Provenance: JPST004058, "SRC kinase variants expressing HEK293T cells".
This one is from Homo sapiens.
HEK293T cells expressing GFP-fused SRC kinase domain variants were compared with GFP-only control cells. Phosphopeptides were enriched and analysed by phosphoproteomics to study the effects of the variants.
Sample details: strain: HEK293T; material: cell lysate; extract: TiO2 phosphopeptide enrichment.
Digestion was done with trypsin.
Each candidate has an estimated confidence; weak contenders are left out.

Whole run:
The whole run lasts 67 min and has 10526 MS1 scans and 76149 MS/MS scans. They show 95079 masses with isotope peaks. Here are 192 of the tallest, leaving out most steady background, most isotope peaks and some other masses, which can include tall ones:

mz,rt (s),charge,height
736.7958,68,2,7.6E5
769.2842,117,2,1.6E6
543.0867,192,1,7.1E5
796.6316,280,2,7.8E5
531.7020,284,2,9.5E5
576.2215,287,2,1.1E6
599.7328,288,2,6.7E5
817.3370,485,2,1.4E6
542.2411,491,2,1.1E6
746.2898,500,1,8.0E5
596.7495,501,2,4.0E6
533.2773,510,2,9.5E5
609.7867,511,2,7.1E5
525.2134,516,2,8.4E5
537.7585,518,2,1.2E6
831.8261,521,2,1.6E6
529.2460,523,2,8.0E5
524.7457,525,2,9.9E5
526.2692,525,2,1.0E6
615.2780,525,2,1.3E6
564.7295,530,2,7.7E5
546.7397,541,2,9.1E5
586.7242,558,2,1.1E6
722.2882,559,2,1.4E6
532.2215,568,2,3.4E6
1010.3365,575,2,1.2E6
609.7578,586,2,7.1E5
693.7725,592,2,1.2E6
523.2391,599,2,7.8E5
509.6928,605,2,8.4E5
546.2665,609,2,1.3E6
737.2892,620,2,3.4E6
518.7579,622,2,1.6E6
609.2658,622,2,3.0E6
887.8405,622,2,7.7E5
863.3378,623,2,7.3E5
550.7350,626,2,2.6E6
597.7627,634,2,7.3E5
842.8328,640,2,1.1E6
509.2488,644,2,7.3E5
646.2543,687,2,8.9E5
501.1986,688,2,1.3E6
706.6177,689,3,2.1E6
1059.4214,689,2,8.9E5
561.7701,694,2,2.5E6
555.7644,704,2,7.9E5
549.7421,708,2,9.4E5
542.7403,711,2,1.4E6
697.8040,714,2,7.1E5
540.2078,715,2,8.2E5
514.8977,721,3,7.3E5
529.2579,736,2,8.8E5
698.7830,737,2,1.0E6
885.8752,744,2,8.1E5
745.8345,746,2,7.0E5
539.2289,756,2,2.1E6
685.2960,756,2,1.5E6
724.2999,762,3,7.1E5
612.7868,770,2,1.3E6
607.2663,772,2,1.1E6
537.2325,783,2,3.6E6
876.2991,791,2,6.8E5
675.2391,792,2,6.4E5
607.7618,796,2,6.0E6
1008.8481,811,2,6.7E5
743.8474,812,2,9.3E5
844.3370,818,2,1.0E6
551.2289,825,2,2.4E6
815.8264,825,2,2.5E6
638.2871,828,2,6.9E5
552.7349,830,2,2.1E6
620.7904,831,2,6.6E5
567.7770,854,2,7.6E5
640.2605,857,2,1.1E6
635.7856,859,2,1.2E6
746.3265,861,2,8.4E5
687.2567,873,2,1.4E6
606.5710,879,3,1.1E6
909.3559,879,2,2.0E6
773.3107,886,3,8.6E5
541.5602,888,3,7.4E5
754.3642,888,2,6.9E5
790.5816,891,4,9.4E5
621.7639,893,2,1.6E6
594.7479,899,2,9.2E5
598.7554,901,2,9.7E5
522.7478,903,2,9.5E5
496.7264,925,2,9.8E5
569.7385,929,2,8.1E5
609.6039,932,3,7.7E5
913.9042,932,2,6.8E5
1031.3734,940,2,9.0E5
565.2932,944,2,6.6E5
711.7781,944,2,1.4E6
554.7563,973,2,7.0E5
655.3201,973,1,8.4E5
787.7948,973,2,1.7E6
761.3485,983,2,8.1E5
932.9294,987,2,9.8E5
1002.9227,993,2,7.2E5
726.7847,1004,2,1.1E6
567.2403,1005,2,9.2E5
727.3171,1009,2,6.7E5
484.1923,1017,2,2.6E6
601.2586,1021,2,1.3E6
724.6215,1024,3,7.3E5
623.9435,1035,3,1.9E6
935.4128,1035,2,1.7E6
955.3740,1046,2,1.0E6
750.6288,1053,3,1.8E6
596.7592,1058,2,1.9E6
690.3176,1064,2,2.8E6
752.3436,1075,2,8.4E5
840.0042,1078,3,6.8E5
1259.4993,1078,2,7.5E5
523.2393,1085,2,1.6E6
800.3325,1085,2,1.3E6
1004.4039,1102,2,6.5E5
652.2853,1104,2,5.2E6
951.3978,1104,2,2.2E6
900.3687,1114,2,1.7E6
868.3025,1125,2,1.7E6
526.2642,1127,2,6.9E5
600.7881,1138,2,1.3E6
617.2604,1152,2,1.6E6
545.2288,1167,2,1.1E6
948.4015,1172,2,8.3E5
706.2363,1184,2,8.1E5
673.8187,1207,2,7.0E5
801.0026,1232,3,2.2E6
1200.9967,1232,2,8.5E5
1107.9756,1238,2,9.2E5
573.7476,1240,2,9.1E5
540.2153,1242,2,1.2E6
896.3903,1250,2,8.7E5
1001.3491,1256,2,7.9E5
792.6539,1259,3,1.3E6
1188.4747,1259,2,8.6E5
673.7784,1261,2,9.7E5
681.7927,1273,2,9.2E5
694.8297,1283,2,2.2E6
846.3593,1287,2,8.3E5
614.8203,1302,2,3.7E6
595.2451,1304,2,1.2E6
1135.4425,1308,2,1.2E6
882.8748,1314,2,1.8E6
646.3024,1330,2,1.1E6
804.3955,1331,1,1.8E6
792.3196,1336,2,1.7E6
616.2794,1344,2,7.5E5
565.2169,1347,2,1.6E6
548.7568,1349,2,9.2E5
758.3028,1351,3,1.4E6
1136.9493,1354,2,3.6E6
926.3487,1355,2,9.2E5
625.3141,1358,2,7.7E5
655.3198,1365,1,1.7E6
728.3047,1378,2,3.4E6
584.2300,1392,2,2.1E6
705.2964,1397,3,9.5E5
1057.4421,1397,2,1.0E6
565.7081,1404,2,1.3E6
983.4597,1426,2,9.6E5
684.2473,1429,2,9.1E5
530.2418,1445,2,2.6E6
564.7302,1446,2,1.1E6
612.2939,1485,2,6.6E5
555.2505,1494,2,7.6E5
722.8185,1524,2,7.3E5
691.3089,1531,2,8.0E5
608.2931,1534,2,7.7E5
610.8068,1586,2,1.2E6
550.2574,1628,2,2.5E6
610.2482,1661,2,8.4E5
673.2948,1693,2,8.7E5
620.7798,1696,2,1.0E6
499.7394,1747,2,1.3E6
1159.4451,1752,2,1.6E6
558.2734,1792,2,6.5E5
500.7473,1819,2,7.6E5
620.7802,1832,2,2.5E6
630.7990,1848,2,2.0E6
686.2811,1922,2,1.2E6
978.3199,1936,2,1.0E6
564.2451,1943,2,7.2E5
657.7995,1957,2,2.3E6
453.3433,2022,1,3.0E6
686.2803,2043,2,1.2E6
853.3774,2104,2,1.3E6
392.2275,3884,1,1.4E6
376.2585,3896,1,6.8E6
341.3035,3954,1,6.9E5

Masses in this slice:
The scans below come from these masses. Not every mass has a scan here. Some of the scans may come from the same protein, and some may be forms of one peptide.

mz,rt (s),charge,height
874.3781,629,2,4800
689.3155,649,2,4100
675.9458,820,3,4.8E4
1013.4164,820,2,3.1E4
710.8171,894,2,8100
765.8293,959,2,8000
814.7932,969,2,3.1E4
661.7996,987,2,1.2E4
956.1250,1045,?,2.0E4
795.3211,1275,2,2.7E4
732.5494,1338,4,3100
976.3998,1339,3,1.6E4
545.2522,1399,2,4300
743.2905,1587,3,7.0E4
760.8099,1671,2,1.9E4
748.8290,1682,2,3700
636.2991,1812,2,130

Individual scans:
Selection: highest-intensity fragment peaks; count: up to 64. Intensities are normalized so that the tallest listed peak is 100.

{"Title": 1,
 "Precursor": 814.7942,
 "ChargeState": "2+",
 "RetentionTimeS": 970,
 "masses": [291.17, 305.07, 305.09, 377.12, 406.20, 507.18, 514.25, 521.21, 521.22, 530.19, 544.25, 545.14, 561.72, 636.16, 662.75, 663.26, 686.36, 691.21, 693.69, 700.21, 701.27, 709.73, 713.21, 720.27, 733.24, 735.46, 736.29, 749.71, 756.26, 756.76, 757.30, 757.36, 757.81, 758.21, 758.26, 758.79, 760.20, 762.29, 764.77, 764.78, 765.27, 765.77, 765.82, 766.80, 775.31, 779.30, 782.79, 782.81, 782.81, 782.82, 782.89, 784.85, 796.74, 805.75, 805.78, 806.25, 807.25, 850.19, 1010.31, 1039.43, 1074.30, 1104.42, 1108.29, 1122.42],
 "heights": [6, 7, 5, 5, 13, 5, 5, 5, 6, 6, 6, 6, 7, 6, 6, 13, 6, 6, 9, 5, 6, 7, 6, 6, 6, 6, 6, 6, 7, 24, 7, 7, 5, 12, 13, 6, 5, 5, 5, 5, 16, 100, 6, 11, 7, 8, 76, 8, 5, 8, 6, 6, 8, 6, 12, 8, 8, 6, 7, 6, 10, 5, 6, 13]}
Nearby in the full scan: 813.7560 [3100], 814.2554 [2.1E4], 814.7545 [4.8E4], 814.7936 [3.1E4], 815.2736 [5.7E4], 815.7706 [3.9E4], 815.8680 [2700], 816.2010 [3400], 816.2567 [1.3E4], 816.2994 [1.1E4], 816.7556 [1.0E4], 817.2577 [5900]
What each peak is:
  663.26 b6
  765.82 parent-98^2
  805.78 parent-18^2
Rank 1: MEDSSLS[Phospho]S[Phospho]GVDVDK
Chance of being right: 0.15
Other contenders: MEDSS[Phospho]LSS[Phospho]GVDVDK - 0.05; MEDSS[Phospho]LS[Phospho]SGVDVDK - 0.05; MEDS[Phospho]SLS[Phospho]SGVDVDK - 0.05; something unlisted - 0.70
Localization is not certain.
Protein: Cortexin domain containing 2 (CTXND2, A0A1B0GV90), if the peptide is right

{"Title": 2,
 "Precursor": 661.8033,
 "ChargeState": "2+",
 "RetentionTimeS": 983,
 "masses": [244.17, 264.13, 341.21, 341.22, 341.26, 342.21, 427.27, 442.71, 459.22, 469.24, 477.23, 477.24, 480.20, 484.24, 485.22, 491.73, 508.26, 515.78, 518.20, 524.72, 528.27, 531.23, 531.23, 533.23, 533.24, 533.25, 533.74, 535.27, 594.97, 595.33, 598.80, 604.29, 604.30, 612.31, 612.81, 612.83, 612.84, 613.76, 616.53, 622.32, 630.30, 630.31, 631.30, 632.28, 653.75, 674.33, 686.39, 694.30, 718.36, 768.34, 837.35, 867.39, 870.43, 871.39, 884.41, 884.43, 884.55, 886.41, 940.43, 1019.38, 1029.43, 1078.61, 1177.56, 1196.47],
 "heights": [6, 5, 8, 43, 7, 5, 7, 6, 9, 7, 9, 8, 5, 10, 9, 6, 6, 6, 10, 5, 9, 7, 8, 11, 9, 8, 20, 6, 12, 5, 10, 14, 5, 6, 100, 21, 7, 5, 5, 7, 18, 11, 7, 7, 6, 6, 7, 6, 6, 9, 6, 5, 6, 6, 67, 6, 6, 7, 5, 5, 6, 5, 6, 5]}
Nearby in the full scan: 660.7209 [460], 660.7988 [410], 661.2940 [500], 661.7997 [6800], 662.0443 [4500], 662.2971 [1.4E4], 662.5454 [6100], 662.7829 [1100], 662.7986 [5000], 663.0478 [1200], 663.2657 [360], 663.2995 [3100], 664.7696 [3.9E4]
What each peak is:
  244.17 y2
  341.22 y3
  630.30 b6
  595.33 y6-98
  485.22 y10-98^2
  884.41 b9-98
  442.71 b9-98^2
  612.81 parent-98^2
Rank 1: RVGMADANS[Phospho]PPK
Chance of being right: 0.70
Other contenders: something unlisted - 0.30
Protein: DNA (cytosine-5)-methyltransferase 1 (DNMT1, P26358), if the peptide is right

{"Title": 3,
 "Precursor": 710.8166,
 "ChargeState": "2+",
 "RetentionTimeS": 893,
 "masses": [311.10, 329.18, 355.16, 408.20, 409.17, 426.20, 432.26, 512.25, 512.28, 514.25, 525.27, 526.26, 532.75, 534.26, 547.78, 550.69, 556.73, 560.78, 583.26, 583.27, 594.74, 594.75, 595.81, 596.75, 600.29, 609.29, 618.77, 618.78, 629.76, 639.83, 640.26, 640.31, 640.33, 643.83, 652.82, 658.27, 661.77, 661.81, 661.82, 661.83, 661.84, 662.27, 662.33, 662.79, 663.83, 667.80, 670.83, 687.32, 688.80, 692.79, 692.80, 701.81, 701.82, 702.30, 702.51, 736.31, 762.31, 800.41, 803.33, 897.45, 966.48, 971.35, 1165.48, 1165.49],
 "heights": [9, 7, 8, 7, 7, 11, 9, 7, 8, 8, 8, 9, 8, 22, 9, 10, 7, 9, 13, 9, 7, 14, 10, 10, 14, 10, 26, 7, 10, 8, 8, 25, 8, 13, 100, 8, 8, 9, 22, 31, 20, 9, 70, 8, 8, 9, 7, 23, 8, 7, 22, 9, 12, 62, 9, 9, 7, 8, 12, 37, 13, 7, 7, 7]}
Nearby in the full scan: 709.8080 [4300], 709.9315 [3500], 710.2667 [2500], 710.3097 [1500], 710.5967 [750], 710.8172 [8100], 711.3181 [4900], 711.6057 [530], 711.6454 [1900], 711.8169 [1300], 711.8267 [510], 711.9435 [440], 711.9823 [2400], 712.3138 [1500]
What each peak is:
  600.29 y5
  687.32 y6
  800.41 y7
  897.45 y8
  1165.49 y10
  583.26 y10^2
  618.77 y11^2
  966.48 y9-98
  534.26 y10-98^2
  426.20 b5-98
  803.33 b8-18
  661.83 parent-98^2
  701.81 parent-18^2
  702.30 parent-17^2
Rank 1: SPATS[Phospho]PISSNSHR
Chance of being right: 0.98
Other contenders: -
Protein: Dual E2 ubiquitin-conjugating enzyme/E3 ubiquitin-protein ligase BIRC6 (BIRC6, Q9NR09)

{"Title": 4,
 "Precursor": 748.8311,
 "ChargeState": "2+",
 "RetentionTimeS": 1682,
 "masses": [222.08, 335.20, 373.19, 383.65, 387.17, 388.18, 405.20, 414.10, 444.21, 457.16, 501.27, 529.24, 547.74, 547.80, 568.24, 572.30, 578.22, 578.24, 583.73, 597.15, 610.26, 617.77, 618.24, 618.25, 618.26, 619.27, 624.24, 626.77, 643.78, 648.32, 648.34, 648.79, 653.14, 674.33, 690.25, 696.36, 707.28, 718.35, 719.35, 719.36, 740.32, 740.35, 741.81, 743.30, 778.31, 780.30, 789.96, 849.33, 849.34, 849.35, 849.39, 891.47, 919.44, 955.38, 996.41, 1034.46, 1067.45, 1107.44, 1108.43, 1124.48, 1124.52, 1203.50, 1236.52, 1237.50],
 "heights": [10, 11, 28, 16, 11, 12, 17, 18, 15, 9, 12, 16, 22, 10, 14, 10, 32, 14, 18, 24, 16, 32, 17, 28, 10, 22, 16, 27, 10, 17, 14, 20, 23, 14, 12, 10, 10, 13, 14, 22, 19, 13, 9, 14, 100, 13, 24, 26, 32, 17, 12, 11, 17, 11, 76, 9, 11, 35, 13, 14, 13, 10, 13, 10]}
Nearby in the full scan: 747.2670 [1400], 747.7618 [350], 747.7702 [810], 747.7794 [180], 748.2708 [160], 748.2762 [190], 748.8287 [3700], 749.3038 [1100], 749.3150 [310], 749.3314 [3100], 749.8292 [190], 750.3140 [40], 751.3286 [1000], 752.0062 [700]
What each peak is:
  335.20 y3
  578.22 y4
  707.28 y5
  778.31 y6
  849.33 y7
  996.41 y8
  1124.48 y9
  626.77 y10^2
  373.19 b3
  648.32 b5
  719.36 b6
  919.44 b8
  690.25 y5-17
  1107.44 y9-17
  617.77 y10-18^2
  618.25 y10-17^2
  740.32 parent-17^2
Rank 1: MIQQFAAEY[Phospho]TSK
Chance of being right: 0.99
Other contenders: -
Protein: Isoform 3 of Ligand-dependent corepressor (LCOR, Q96JN0-3) (or a close relative)

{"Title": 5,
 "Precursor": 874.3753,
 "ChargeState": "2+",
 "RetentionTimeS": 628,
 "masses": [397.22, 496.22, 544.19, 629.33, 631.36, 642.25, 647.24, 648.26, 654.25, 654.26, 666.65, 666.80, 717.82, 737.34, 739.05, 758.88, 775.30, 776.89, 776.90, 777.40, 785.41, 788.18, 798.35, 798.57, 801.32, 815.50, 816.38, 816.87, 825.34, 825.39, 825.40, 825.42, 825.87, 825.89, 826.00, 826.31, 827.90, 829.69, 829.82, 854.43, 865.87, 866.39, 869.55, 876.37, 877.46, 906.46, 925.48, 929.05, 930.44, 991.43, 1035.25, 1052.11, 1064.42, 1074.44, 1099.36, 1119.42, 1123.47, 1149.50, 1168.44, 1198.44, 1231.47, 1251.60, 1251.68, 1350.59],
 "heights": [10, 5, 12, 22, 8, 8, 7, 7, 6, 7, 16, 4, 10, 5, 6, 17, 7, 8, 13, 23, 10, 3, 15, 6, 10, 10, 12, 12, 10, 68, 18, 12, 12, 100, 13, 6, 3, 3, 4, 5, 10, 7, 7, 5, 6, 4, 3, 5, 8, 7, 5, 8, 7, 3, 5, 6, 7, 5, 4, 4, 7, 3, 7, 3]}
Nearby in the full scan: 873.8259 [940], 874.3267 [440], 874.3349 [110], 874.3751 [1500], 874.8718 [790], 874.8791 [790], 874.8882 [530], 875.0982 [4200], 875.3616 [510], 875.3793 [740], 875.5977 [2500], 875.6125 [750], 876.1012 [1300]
What each peak is:
  642.25 y6
  798.35 y7
  1119.42 y10
  775.30 y14^2
  629.33 b6
  801.32 b15^2
  1149.50 y11-98
  825.39 parent-98^2
  865.87 parent-17^2
Rank 1: VVSQSQPGS[Phospho]RSSS[Phospho]PGK
Chance of being right: 0.30
Other contenders: VVSQSQPGSRSS[Phospho]S[Phospho]PGK - 0.15; VVSQSQPGS[Phospho]RSS[Phospho]SPGK - 0.15; VVSQSQPGSRS[Phospho]SS[Phospho]PGK - 0.10; something unlisted - 0.30
Localization is not certain.
Protein: Isoform 4 of CLIP-associating protein 1 (CLASP1, Q7Z460-4), if the peptide is right

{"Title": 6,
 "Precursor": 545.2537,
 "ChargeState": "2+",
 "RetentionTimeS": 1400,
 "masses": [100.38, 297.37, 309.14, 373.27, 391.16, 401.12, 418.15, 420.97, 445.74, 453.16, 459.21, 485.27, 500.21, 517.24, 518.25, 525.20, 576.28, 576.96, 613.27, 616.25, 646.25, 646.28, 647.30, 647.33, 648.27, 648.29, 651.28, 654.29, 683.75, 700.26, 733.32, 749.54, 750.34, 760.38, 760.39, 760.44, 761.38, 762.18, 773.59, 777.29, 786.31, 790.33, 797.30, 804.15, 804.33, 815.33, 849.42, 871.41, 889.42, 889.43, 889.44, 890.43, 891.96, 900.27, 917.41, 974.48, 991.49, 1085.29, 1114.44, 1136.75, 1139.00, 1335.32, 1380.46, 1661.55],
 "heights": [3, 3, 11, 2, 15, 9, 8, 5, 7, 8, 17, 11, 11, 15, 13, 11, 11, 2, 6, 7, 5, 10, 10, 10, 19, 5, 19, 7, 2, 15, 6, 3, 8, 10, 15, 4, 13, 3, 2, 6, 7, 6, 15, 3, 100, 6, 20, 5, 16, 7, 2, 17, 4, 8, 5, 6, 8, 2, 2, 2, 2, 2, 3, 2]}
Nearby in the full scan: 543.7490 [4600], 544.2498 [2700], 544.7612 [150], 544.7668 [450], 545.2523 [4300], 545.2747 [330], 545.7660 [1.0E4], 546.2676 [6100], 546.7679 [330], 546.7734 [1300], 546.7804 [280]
What each peak is:
  418.15 y2
  646.25 y4
  804.33 y6
  917.41 y7
  459.21 y7^2
  401.12 y2-17
  786.31 y6-18
Rank 1: ATLSAEVY[Phospho]R
Chance of being right: 0.95
Other contenders: -
Protein: Nucleolar protein 11 (NOL11, Q9H8H0)

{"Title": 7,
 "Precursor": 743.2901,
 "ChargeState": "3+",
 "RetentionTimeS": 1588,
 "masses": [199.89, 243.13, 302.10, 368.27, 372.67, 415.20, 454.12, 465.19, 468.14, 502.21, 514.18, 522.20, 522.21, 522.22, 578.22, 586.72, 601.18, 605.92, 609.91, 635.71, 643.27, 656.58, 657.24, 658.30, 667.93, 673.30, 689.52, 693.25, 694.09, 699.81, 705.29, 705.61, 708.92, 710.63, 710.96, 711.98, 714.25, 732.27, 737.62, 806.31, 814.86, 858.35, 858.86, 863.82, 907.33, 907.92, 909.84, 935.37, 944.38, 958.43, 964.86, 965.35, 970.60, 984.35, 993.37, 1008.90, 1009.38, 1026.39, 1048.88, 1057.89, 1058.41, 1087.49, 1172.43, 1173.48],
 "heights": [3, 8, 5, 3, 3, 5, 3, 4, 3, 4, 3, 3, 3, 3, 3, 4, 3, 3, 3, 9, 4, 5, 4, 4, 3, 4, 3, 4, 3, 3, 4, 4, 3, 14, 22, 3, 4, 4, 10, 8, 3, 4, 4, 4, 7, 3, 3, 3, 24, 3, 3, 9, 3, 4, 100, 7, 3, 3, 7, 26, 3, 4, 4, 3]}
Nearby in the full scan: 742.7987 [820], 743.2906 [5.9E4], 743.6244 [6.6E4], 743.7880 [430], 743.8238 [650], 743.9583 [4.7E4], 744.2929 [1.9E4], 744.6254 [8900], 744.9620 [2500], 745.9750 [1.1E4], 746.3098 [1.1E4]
What each peak is:
  372.67 y6^2
  635.71 y10^2
  806.31 y13^2
  863.82 y14^2
  907.33 y15^2
  964.86 y16^2
  993.37 y17^2
  1057.89 y18^2
  243.13 b2
  502.21 b5
  732.27 b7
  958.43 b9
  1087.49 b10
  522.20 y9-98^2
  1172.43 y10-98
  586.72 y10-98^2
  643.27 y11-98^2
  699.81 y12-98^2
  858.35 y15-98^2
  944.38 y17-98^2
  984.35 y17-18^2
  1008.90 y18-98^2
  1048.88 y18-18^2
  714.25 b7-18
  710.63 parent-98^3
  737.62 parent-17^3
  302.10 int(EGD)
  710.96 parent-98^3 isotope
  858.86 y15-98^2 isotope
Rank 1: LEGDSDDLLEDS[Phospho]DSEEHSR
Chance of being right: 0.60
Other contenders: LEGDSDDLLEDSDSEEHS[Phospho]R - 0.25; LEGDSDDLLEDSDS[Phospho]EEHSR - 0.15
Localization is not certain.
Protein: Dual E2 ubiquitin-conjugating enzyme/E3 ubiquitin-protein ligase BIRC6 (BIRC6, Q9NR09)

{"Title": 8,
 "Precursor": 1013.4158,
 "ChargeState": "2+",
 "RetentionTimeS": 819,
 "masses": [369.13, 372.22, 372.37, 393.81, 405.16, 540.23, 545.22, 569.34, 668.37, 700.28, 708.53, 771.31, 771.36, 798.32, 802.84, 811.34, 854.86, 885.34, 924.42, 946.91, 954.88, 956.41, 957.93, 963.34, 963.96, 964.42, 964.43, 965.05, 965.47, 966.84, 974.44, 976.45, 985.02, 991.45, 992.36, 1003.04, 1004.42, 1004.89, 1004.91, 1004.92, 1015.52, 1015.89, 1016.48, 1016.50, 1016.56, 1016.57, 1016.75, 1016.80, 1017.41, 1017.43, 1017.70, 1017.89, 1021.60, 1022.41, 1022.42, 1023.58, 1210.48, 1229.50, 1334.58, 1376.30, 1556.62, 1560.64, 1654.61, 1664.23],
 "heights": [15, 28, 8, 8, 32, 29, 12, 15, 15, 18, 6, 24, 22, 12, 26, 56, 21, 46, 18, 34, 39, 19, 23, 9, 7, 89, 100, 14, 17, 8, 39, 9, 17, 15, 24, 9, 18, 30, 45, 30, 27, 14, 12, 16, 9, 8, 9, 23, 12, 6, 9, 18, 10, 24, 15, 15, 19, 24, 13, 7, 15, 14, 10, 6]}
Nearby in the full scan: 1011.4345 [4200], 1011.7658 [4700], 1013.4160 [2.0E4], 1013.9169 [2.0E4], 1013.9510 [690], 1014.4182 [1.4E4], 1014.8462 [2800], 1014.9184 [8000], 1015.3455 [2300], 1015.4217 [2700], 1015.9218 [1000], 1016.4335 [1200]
What each peak is:
  372.22 y3
  798.32 y6
  1022.42 y8
  811.34 y14^2
  854.86 y15^2
  405.16 b4
  1004.42 b10
  1654.61 b15
  700.28 b7-18
  1556.62 b15-98
  964.43 parent-98^2
  1004.91 parent-17^2
Rank 1: TESSPSEASQHSMQS[Phospho]PQK
Chance of being right: 0.90
Other contenders: -
Protein: Sex comb on midleg-like protein 2 (SCML2, Q9UQR0)

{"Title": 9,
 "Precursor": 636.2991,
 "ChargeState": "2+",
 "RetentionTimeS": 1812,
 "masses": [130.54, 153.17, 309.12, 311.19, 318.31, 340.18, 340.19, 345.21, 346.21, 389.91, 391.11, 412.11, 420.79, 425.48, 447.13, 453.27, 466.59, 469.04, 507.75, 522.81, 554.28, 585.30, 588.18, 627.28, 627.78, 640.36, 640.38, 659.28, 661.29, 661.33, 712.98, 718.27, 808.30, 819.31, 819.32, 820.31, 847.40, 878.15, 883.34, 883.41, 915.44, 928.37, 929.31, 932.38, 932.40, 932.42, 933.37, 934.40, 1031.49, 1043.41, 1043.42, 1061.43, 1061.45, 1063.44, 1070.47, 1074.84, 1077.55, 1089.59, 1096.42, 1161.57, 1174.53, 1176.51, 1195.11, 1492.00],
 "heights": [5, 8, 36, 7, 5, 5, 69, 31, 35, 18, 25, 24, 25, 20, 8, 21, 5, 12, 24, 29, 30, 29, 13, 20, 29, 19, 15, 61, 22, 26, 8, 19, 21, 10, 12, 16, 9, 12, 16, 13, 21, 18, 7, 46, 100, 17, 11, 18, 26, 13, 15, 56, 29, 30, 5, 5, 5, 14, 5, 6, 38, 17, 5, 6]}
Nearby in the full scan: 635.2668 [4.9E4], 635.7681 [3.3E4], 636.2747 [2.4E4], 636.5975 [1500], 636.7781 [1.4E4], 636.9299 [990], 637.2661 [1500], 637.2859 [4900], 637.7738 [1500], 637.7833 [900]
What each peak is:
  345.21 y3
  659.28 y5
  819.31 y6
  932.40 y7
  1061.43 y8
  1174.53 y9
  340.19 b3
  453.27 b4
  1043.42 y8-18
  627.28 parent-18^2
  627.78 parent-17^2
Rank 1: PLELC[Carbamidomethyl]Y[Phospho]APTK
Chance of being right: 0.90
Other contenders: -
Protein: E3 ubiquitin-protein ligase RING1 (RING1, Q06587)

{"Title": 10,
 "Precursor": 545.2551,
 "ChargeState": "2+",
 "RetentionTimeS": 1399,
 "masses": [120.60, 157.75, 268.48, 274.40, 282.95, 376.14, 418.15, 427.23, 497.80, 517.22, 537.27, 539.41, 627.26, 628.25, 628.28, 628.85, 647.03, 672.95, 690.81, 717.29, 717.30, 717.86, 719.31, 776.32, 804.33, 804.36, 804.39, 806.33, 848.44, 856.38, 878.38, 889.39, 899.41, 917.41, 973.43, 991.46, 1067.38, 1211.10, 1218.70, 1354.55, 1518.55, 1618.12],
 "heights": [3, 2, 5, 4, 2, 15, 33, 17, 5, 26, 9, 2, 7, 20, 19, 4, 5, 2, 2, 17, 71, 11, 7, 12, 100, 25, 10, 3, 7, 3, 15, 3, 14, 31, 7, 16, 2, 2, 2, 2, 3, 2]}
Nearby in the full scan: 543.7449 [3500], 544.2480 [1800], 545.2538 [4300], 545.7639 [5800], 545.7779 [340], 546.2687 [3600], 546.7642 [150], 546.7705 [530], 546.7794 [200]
Same precursor as scan 6 and at about the same time. Shared peaks include scan 6's y2, y6 and y7.
What each peak is:
  418.15 y2
  517.22 y3
  717.30 y5
  804.33 y6
  917.41 y7
  628.25 y4-18
  899.41 y7-18
Rank 1: ATLSAEVY[Phospho]R
Chance of being right: 0.99
Other contenders: -
Protein: Nucleolar protein 11 (NOL11, Q9H8H0)

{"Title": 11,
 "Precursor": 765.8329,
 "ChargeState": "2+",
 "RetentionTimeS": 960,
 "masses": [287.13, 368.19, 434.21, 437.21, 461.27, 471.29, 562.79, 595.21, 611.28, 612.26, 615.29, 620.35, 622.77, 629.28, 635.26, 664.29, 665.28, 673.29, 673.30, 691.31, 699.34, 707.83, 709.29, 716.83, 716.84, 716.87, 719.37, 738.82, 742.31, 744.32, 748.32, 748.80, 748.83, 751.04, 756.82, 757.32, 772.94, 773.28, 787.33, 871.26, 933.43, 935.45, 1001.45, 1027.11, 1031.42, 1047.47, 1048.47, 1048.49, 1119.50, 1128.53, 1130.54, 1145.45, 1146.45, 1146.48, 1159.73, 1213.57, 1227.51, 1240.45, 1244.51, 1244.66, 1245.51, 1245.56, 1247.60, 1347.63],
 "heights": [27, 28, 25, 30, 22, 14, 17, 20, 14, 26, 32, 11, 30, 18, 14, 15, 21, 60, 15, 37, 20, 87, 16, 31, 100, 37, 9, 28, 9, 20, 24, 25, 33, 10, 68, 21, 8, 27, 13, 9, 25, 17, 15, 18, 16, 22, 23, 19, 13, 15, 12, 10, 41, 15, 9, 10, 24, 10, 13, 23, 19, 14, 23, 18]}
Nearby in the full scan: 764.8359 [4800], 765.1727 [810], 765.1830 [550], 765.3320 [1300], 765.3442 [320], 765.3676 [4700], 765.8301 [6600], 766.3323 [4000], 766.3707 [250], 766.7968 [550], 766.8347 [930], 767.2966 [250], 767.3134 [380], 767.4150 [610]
What each peak is:
  620.35 y5
  787.33 y6
  1031.42 y8
  1145.45 y9
  1244.51 y10
  622.77 y10^2
  673.29 y11^2
  287.13 b3
  629.28 b6
  744.32 b7
  471.29 y4-18
  933.43 y8-98
  1047.47 y9-98
  1227.51 y10-17
  1247.60 y11-98
  664.29 y11-18^2
  368.19 b4-18
  611.28 b6-18
  612.26 b6-17
  716.84 parent-98^2
  756.82 parent-18^2
  757.32 parent-17^2
  1048.47 y9-98 isotope
  1245.51 y10 isotope
Rank 1: GQTVNEDS[Phospho]MDVKK
Chance of being right: 0.99
Other contenders: -
Protein: Sex comb on midleg-like protein 2 (SCML2, Q9UQR0)

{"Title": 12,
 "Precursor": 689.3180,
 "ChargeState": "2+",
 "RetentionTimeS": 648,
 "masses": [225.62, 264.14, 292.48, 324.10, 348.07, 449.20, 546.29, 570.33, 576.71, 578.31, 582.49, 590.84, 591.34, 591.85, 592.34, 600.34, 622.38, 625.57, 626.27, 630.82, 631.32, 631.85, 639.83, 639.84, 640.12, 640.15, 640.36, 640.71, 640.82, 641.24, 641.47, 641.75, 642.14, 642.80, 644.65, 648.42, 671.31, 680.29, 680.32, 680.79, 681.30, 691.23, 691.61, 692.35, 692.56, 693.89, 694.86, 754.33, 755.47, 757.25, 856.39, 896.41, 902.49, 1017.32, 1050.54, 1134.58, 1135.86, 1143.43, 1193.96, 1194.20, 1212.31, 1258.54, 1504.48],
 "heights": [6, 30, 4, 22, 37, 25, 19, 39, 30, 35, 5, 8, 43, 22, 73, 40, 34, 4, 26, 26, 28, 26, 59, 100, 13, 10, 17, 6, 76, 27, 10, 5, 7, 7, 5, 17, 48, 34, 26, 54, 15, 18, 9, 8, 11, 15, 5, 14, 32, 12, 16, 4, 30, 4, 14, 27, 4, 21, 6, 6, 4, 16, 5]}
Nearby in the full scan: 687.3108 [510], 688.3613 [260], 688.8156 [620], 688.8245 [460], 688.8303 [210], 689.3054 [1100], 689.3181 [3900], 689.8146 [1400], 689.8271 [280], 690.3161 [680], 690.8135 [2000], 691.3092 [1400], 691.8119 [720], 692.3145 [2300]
What each peak is: no assignments
Rank 1: no confident match

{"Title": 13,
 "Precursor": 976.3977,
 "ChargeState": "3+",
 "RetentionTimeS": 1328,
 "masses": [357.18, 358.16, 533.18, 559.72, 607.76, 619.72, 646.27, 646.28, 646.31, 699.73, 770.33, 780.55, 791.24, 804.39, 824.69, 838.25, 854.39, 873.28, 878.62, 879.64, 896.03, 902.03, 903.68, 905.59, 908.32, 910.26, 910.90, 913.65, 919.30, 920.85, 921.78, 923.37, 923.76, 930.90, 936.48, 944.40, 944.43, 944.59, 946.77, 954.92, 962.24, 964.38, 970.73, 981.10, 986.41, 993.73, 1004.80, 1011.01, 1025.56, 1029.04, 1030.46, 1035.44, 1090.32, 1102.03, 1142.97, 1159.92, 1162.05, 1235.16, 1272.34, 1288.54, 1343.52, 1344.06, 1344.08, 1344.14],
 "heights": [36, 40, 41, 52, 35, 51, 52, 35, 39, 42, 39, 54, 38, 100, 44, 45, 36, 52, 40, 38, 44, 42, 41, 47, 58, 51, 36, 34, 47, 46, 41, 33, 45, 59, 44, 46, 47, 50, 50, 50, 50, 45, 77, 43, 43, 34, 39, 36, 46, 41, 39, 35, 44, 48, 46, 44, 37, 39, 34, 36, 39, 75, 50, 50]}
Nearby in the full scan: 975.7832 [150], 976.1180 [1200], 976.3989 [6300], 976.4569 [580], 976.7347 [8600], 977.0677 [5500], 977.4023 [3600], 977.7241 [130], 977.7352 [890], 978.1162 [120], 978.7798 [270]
What each peak is:
  770.33 y6
  1035.44 y18^2
  1343.52 y24^2
  357.18 b3
  646.27 b6
  970.73 parent-17^3
Rank 1: LQDSSDPDTGSEEEGSSRLS[Phospho]PPHS[Phospho]PR
Chance of being right: 0.35
Other contenders: LQDSSDPDTGSEEEGSS[Phospho]RLSPPHS[Phospho]PR - 0.05; LQDSSDPDTGSEEEGS[Phospho]SRLSPPHS[Phospho]PR - 0.05; LQDSSDPDTGS[Phospho]EEEGSSRLSPPHS[Phospho]PR - 0.05; something unlisted - 0.50
Localization is not certain.
Protein: Rho guanine nucleotide exchange factor 2 (ARHGEF2, Q92974), if the peptide is right

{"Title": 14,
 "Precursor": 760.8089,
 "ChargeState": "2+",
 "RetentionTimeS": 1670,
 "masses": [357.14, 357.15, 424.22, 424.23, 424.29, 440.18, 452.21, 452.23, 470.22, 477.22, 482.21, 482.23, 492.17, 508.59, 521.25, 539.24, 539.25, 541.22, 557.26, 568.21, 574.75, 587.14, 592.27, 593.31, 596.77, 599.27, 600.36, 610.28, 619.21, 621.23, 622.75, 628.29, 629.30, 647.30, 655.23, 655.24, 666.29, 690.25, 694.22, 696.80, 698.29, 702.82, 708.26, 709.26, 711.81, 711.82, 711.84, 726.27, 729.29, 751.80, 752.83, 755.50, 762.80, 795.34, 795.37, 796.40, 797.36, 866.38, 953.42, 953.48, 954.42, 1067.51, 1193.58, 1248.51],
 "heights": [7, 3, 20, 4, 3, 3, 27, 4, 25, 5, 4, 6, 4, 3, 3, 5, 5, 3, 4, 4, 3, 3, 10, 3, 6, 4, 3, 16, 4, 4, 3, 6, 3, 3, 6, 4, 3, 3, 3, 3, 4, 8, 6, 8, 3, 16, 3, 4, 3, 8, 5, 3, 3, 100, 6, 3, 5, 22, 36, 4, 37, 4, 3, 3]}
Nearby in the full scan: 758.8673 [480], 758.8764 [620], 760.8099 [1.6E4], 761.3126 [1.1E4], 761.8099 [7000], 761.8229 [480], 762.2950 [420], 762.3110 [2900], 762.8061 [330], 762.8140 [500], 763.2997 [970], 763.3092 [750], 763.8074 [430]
What each peak is:
  482.21 y3
  698.29 y5
  795.34 y6
  866.38 y7
  953.42 y8
  477.22 y8^2
  568.21 b5
  655.23 b6
  726.27 b7
  596.77 y11-98^2
  647.30 y12-98^2
  357.14 b4-98
  470.22 b5-98
  557.26 b6-98
  628.29 b7-98
  708.26 b7-18
  1248.51 b12-98
  711.82 parent-98^2
  751.80 parent-18^2
  954.42 y8 isotope
Rank 1: ETGS[Phospho]ISAPSEC[Carbamidomethyl]FR
Chance of being right: 0.95
Other contenders: ET[Phospho]GSISAPSEC[Carbamidomethyl]FR - 0.05
Localization is not certain.
Protein: Sex comb on midleg-like protein 2 (SCML2, Q9UQR0)

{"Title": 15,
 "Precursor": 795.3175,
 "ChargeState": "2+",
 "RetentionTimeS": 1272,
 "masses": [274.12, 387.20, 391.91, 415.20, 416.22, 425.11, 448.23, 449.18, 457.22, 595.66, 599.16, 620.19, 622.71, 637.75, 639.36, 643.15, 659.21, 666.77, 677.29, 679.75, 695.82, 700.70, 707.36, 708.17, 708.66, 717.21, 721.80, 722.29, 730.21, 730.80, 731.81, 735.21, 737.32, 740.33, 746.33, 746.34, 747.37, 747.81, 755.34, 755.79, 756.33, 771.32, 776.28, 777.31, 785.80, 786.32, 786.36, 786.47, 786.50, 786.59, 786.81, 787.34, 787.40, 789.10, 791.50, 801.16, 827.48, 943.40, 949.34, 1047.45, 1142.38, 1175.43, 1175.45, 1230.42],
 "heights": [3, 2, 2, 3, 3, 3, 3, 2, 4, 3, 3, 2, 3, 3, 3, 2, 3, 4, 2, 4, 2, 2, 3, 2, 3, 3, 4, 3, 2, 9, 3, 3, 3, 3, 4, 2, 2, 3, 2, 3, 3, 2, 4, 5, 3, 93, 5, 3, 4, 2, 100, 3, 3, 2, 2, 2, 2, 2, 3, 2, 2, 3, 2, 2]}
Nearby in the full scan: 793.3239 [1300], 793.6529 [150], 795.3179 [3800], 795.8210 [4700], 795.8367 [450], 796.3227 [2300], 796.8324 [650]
What each peak is:
  448.23 y3
  949.34 y6
  1175.43 y8
  730.80 y10^2
  415.20 b3
  1142.38 b8
  721.80 y10-18^2
  722.29 y10-17^2
  387.20 a3
  746.33 parent-98^2
  786.32 parent-18^2
  786.81 parent-17^2
  274.12 int(SW)
Rank 1: EERPEEY[Phospho]ESWR
Chance of being right: 0.90
Other contenders: -
Protein: Elongin-A (ELOA, Q14241)

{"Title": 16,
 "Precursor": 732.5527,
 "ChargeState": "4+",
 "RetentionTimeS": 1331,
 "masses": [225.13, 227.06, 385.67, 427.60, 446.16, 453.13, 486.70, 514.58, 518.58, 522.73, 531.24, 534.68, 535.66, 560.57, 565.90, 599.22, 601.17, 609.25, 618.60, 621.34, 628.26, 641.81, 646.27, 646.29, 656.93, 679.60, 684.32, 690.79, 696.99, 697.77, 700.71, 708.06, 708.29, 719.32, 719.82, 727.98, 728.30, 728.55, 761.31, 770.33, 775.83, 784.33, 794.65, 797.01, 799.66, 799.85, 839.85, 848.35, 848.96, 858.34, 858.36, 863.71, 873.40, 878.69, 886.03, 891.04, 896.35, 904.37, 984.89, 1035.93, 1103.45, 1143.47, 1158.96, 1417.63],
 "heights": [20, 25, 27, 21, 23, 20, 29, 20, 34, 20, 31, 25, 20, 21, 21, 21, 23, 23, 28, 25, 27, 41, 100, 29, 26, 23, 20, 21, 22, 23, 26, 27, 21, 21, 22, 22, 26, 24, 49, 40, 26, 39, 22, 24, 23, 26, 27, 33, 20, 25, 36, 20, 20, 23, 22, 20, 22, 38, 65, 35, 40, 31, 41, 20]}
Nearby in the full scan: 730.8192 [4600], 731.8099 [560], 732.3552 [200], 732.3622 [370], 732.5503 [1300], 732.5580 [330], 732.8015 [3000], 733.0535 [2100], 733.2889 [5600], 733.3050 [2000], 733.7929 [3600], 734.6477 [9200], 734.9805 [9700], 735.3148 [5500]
What each peak is:
  770.33 y6
  385.67 y6^2
  690.79 y11^2
  719.32 y12^2
  848.35 y14^2
  565.90 y14^3
  984.89 y17^2
  656.93 y17^3
  761.31 y20^3
  799.66 y21^3
  531.24 b5
  646.27 b6
  858.34 b8
  1103.45 b11
  641.81 y11-98^2
  839.85 y14-17^2
  904.37 y15-17^2
  628.26 b6-18
  708.06 parent-98^4
  728.30 parent-17^4
  719.82 y12^2 isotope
  728.55 parent-17^4 isotope
Rank 1: LQDSSDPDTGSEEEGSSRLS[Phospho]PPHS[Phospho]PR
Chance of being right: 0.65
Other contenders: LQDSSDPDTGSEEEGSS[Phospho]RLSPPHS[Phospho]PR - 0.15; LQDSSDPDTGSEEEGS[Phospho]SRLSPPHS[Phospho]PR - 0.10
Localization is not certain.
Protein: Rho guanine nucleotide exchange factor 2 (ARHGEF2, Q92974)

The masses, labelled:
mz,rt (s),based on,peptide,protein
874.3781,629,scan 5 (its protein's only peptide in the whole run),VVSQSQPGS[Phospho]RSSS[Phospho]PGK (only a guess),"CLASP1, if the peptide is right (rests on one peptide)"
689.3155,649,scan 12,unassigned,-
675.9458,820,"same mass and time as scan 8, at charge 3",TESSPSEASQHSMQS[Phospho]PQK,SCML2
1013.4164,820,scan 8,TESSPSEASQHSMQS[Phospho]PQK,SCML2
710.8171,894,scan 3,SPATS[Phospho]PISSNSHR,BIRC6
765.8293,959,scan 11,GQTVNEDS[Phospho]MDVKK,SCML2
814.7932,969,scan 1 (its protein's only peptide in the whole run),MEDSSLS[Phospho]S[Phospho]GVDVDK (only a guess),"CTXND2, if the peptide is right (rests on one peptide)"
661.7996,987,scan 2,RVGMADANS[Phospho]PPK (uncertain),"DNMT1, if the peptide is right"
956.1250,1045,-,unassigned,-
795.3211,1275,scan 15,EERPEEY[Phospho]ESWR,ELOA
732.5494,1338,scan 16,LQDSSDPDTGSEEEGSSRLS[Phospho]PPHS[Phospho]PR (site uncertain),ARHGEF2
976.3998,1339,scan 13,LQDSSDPDTGSEEEGSSRLS[Phospho]PPHS[Phospho]PR (only a guess),"ARHGEF2, if the peptide is right"
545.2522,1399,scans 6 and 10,ATLSAEVY[Phospho]R,NOL11
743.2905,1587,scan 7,LEGDSDDLLEDS[Phospho]DSEEHSR (site uncertain),BIRC6
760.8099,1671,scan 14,ETGS[Phospho]ISAPSEC[Carbamidomethyl]FR (site uncertain),SCML2
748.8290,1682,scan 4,MIQQFAAEY[Phospho]TSK,LCOR (or a close relative)
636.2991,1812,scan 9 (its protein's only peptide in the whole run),PLELC[Carbamidomethyl]Y[Phospho]APTK,RING1 (rests on one peptide)

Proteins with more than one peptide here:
- Scans 3 and 7: 2 peptides of Dual E2 ubiquitin-conjugating enzyme/E3 ubiquitin-protein ligase BIRC6 (BIRC6, Q9NR09). These scans cover residues 469-487 and 577-589 of its 4857 residues.
- Scans 8, 11 and 14: 3 peptides of Sex comb on midleg-like protein 2 (SCML2, Q9UQR0). These scans cover residues 2-14, 41-53 and 253-270 of its 700 residues.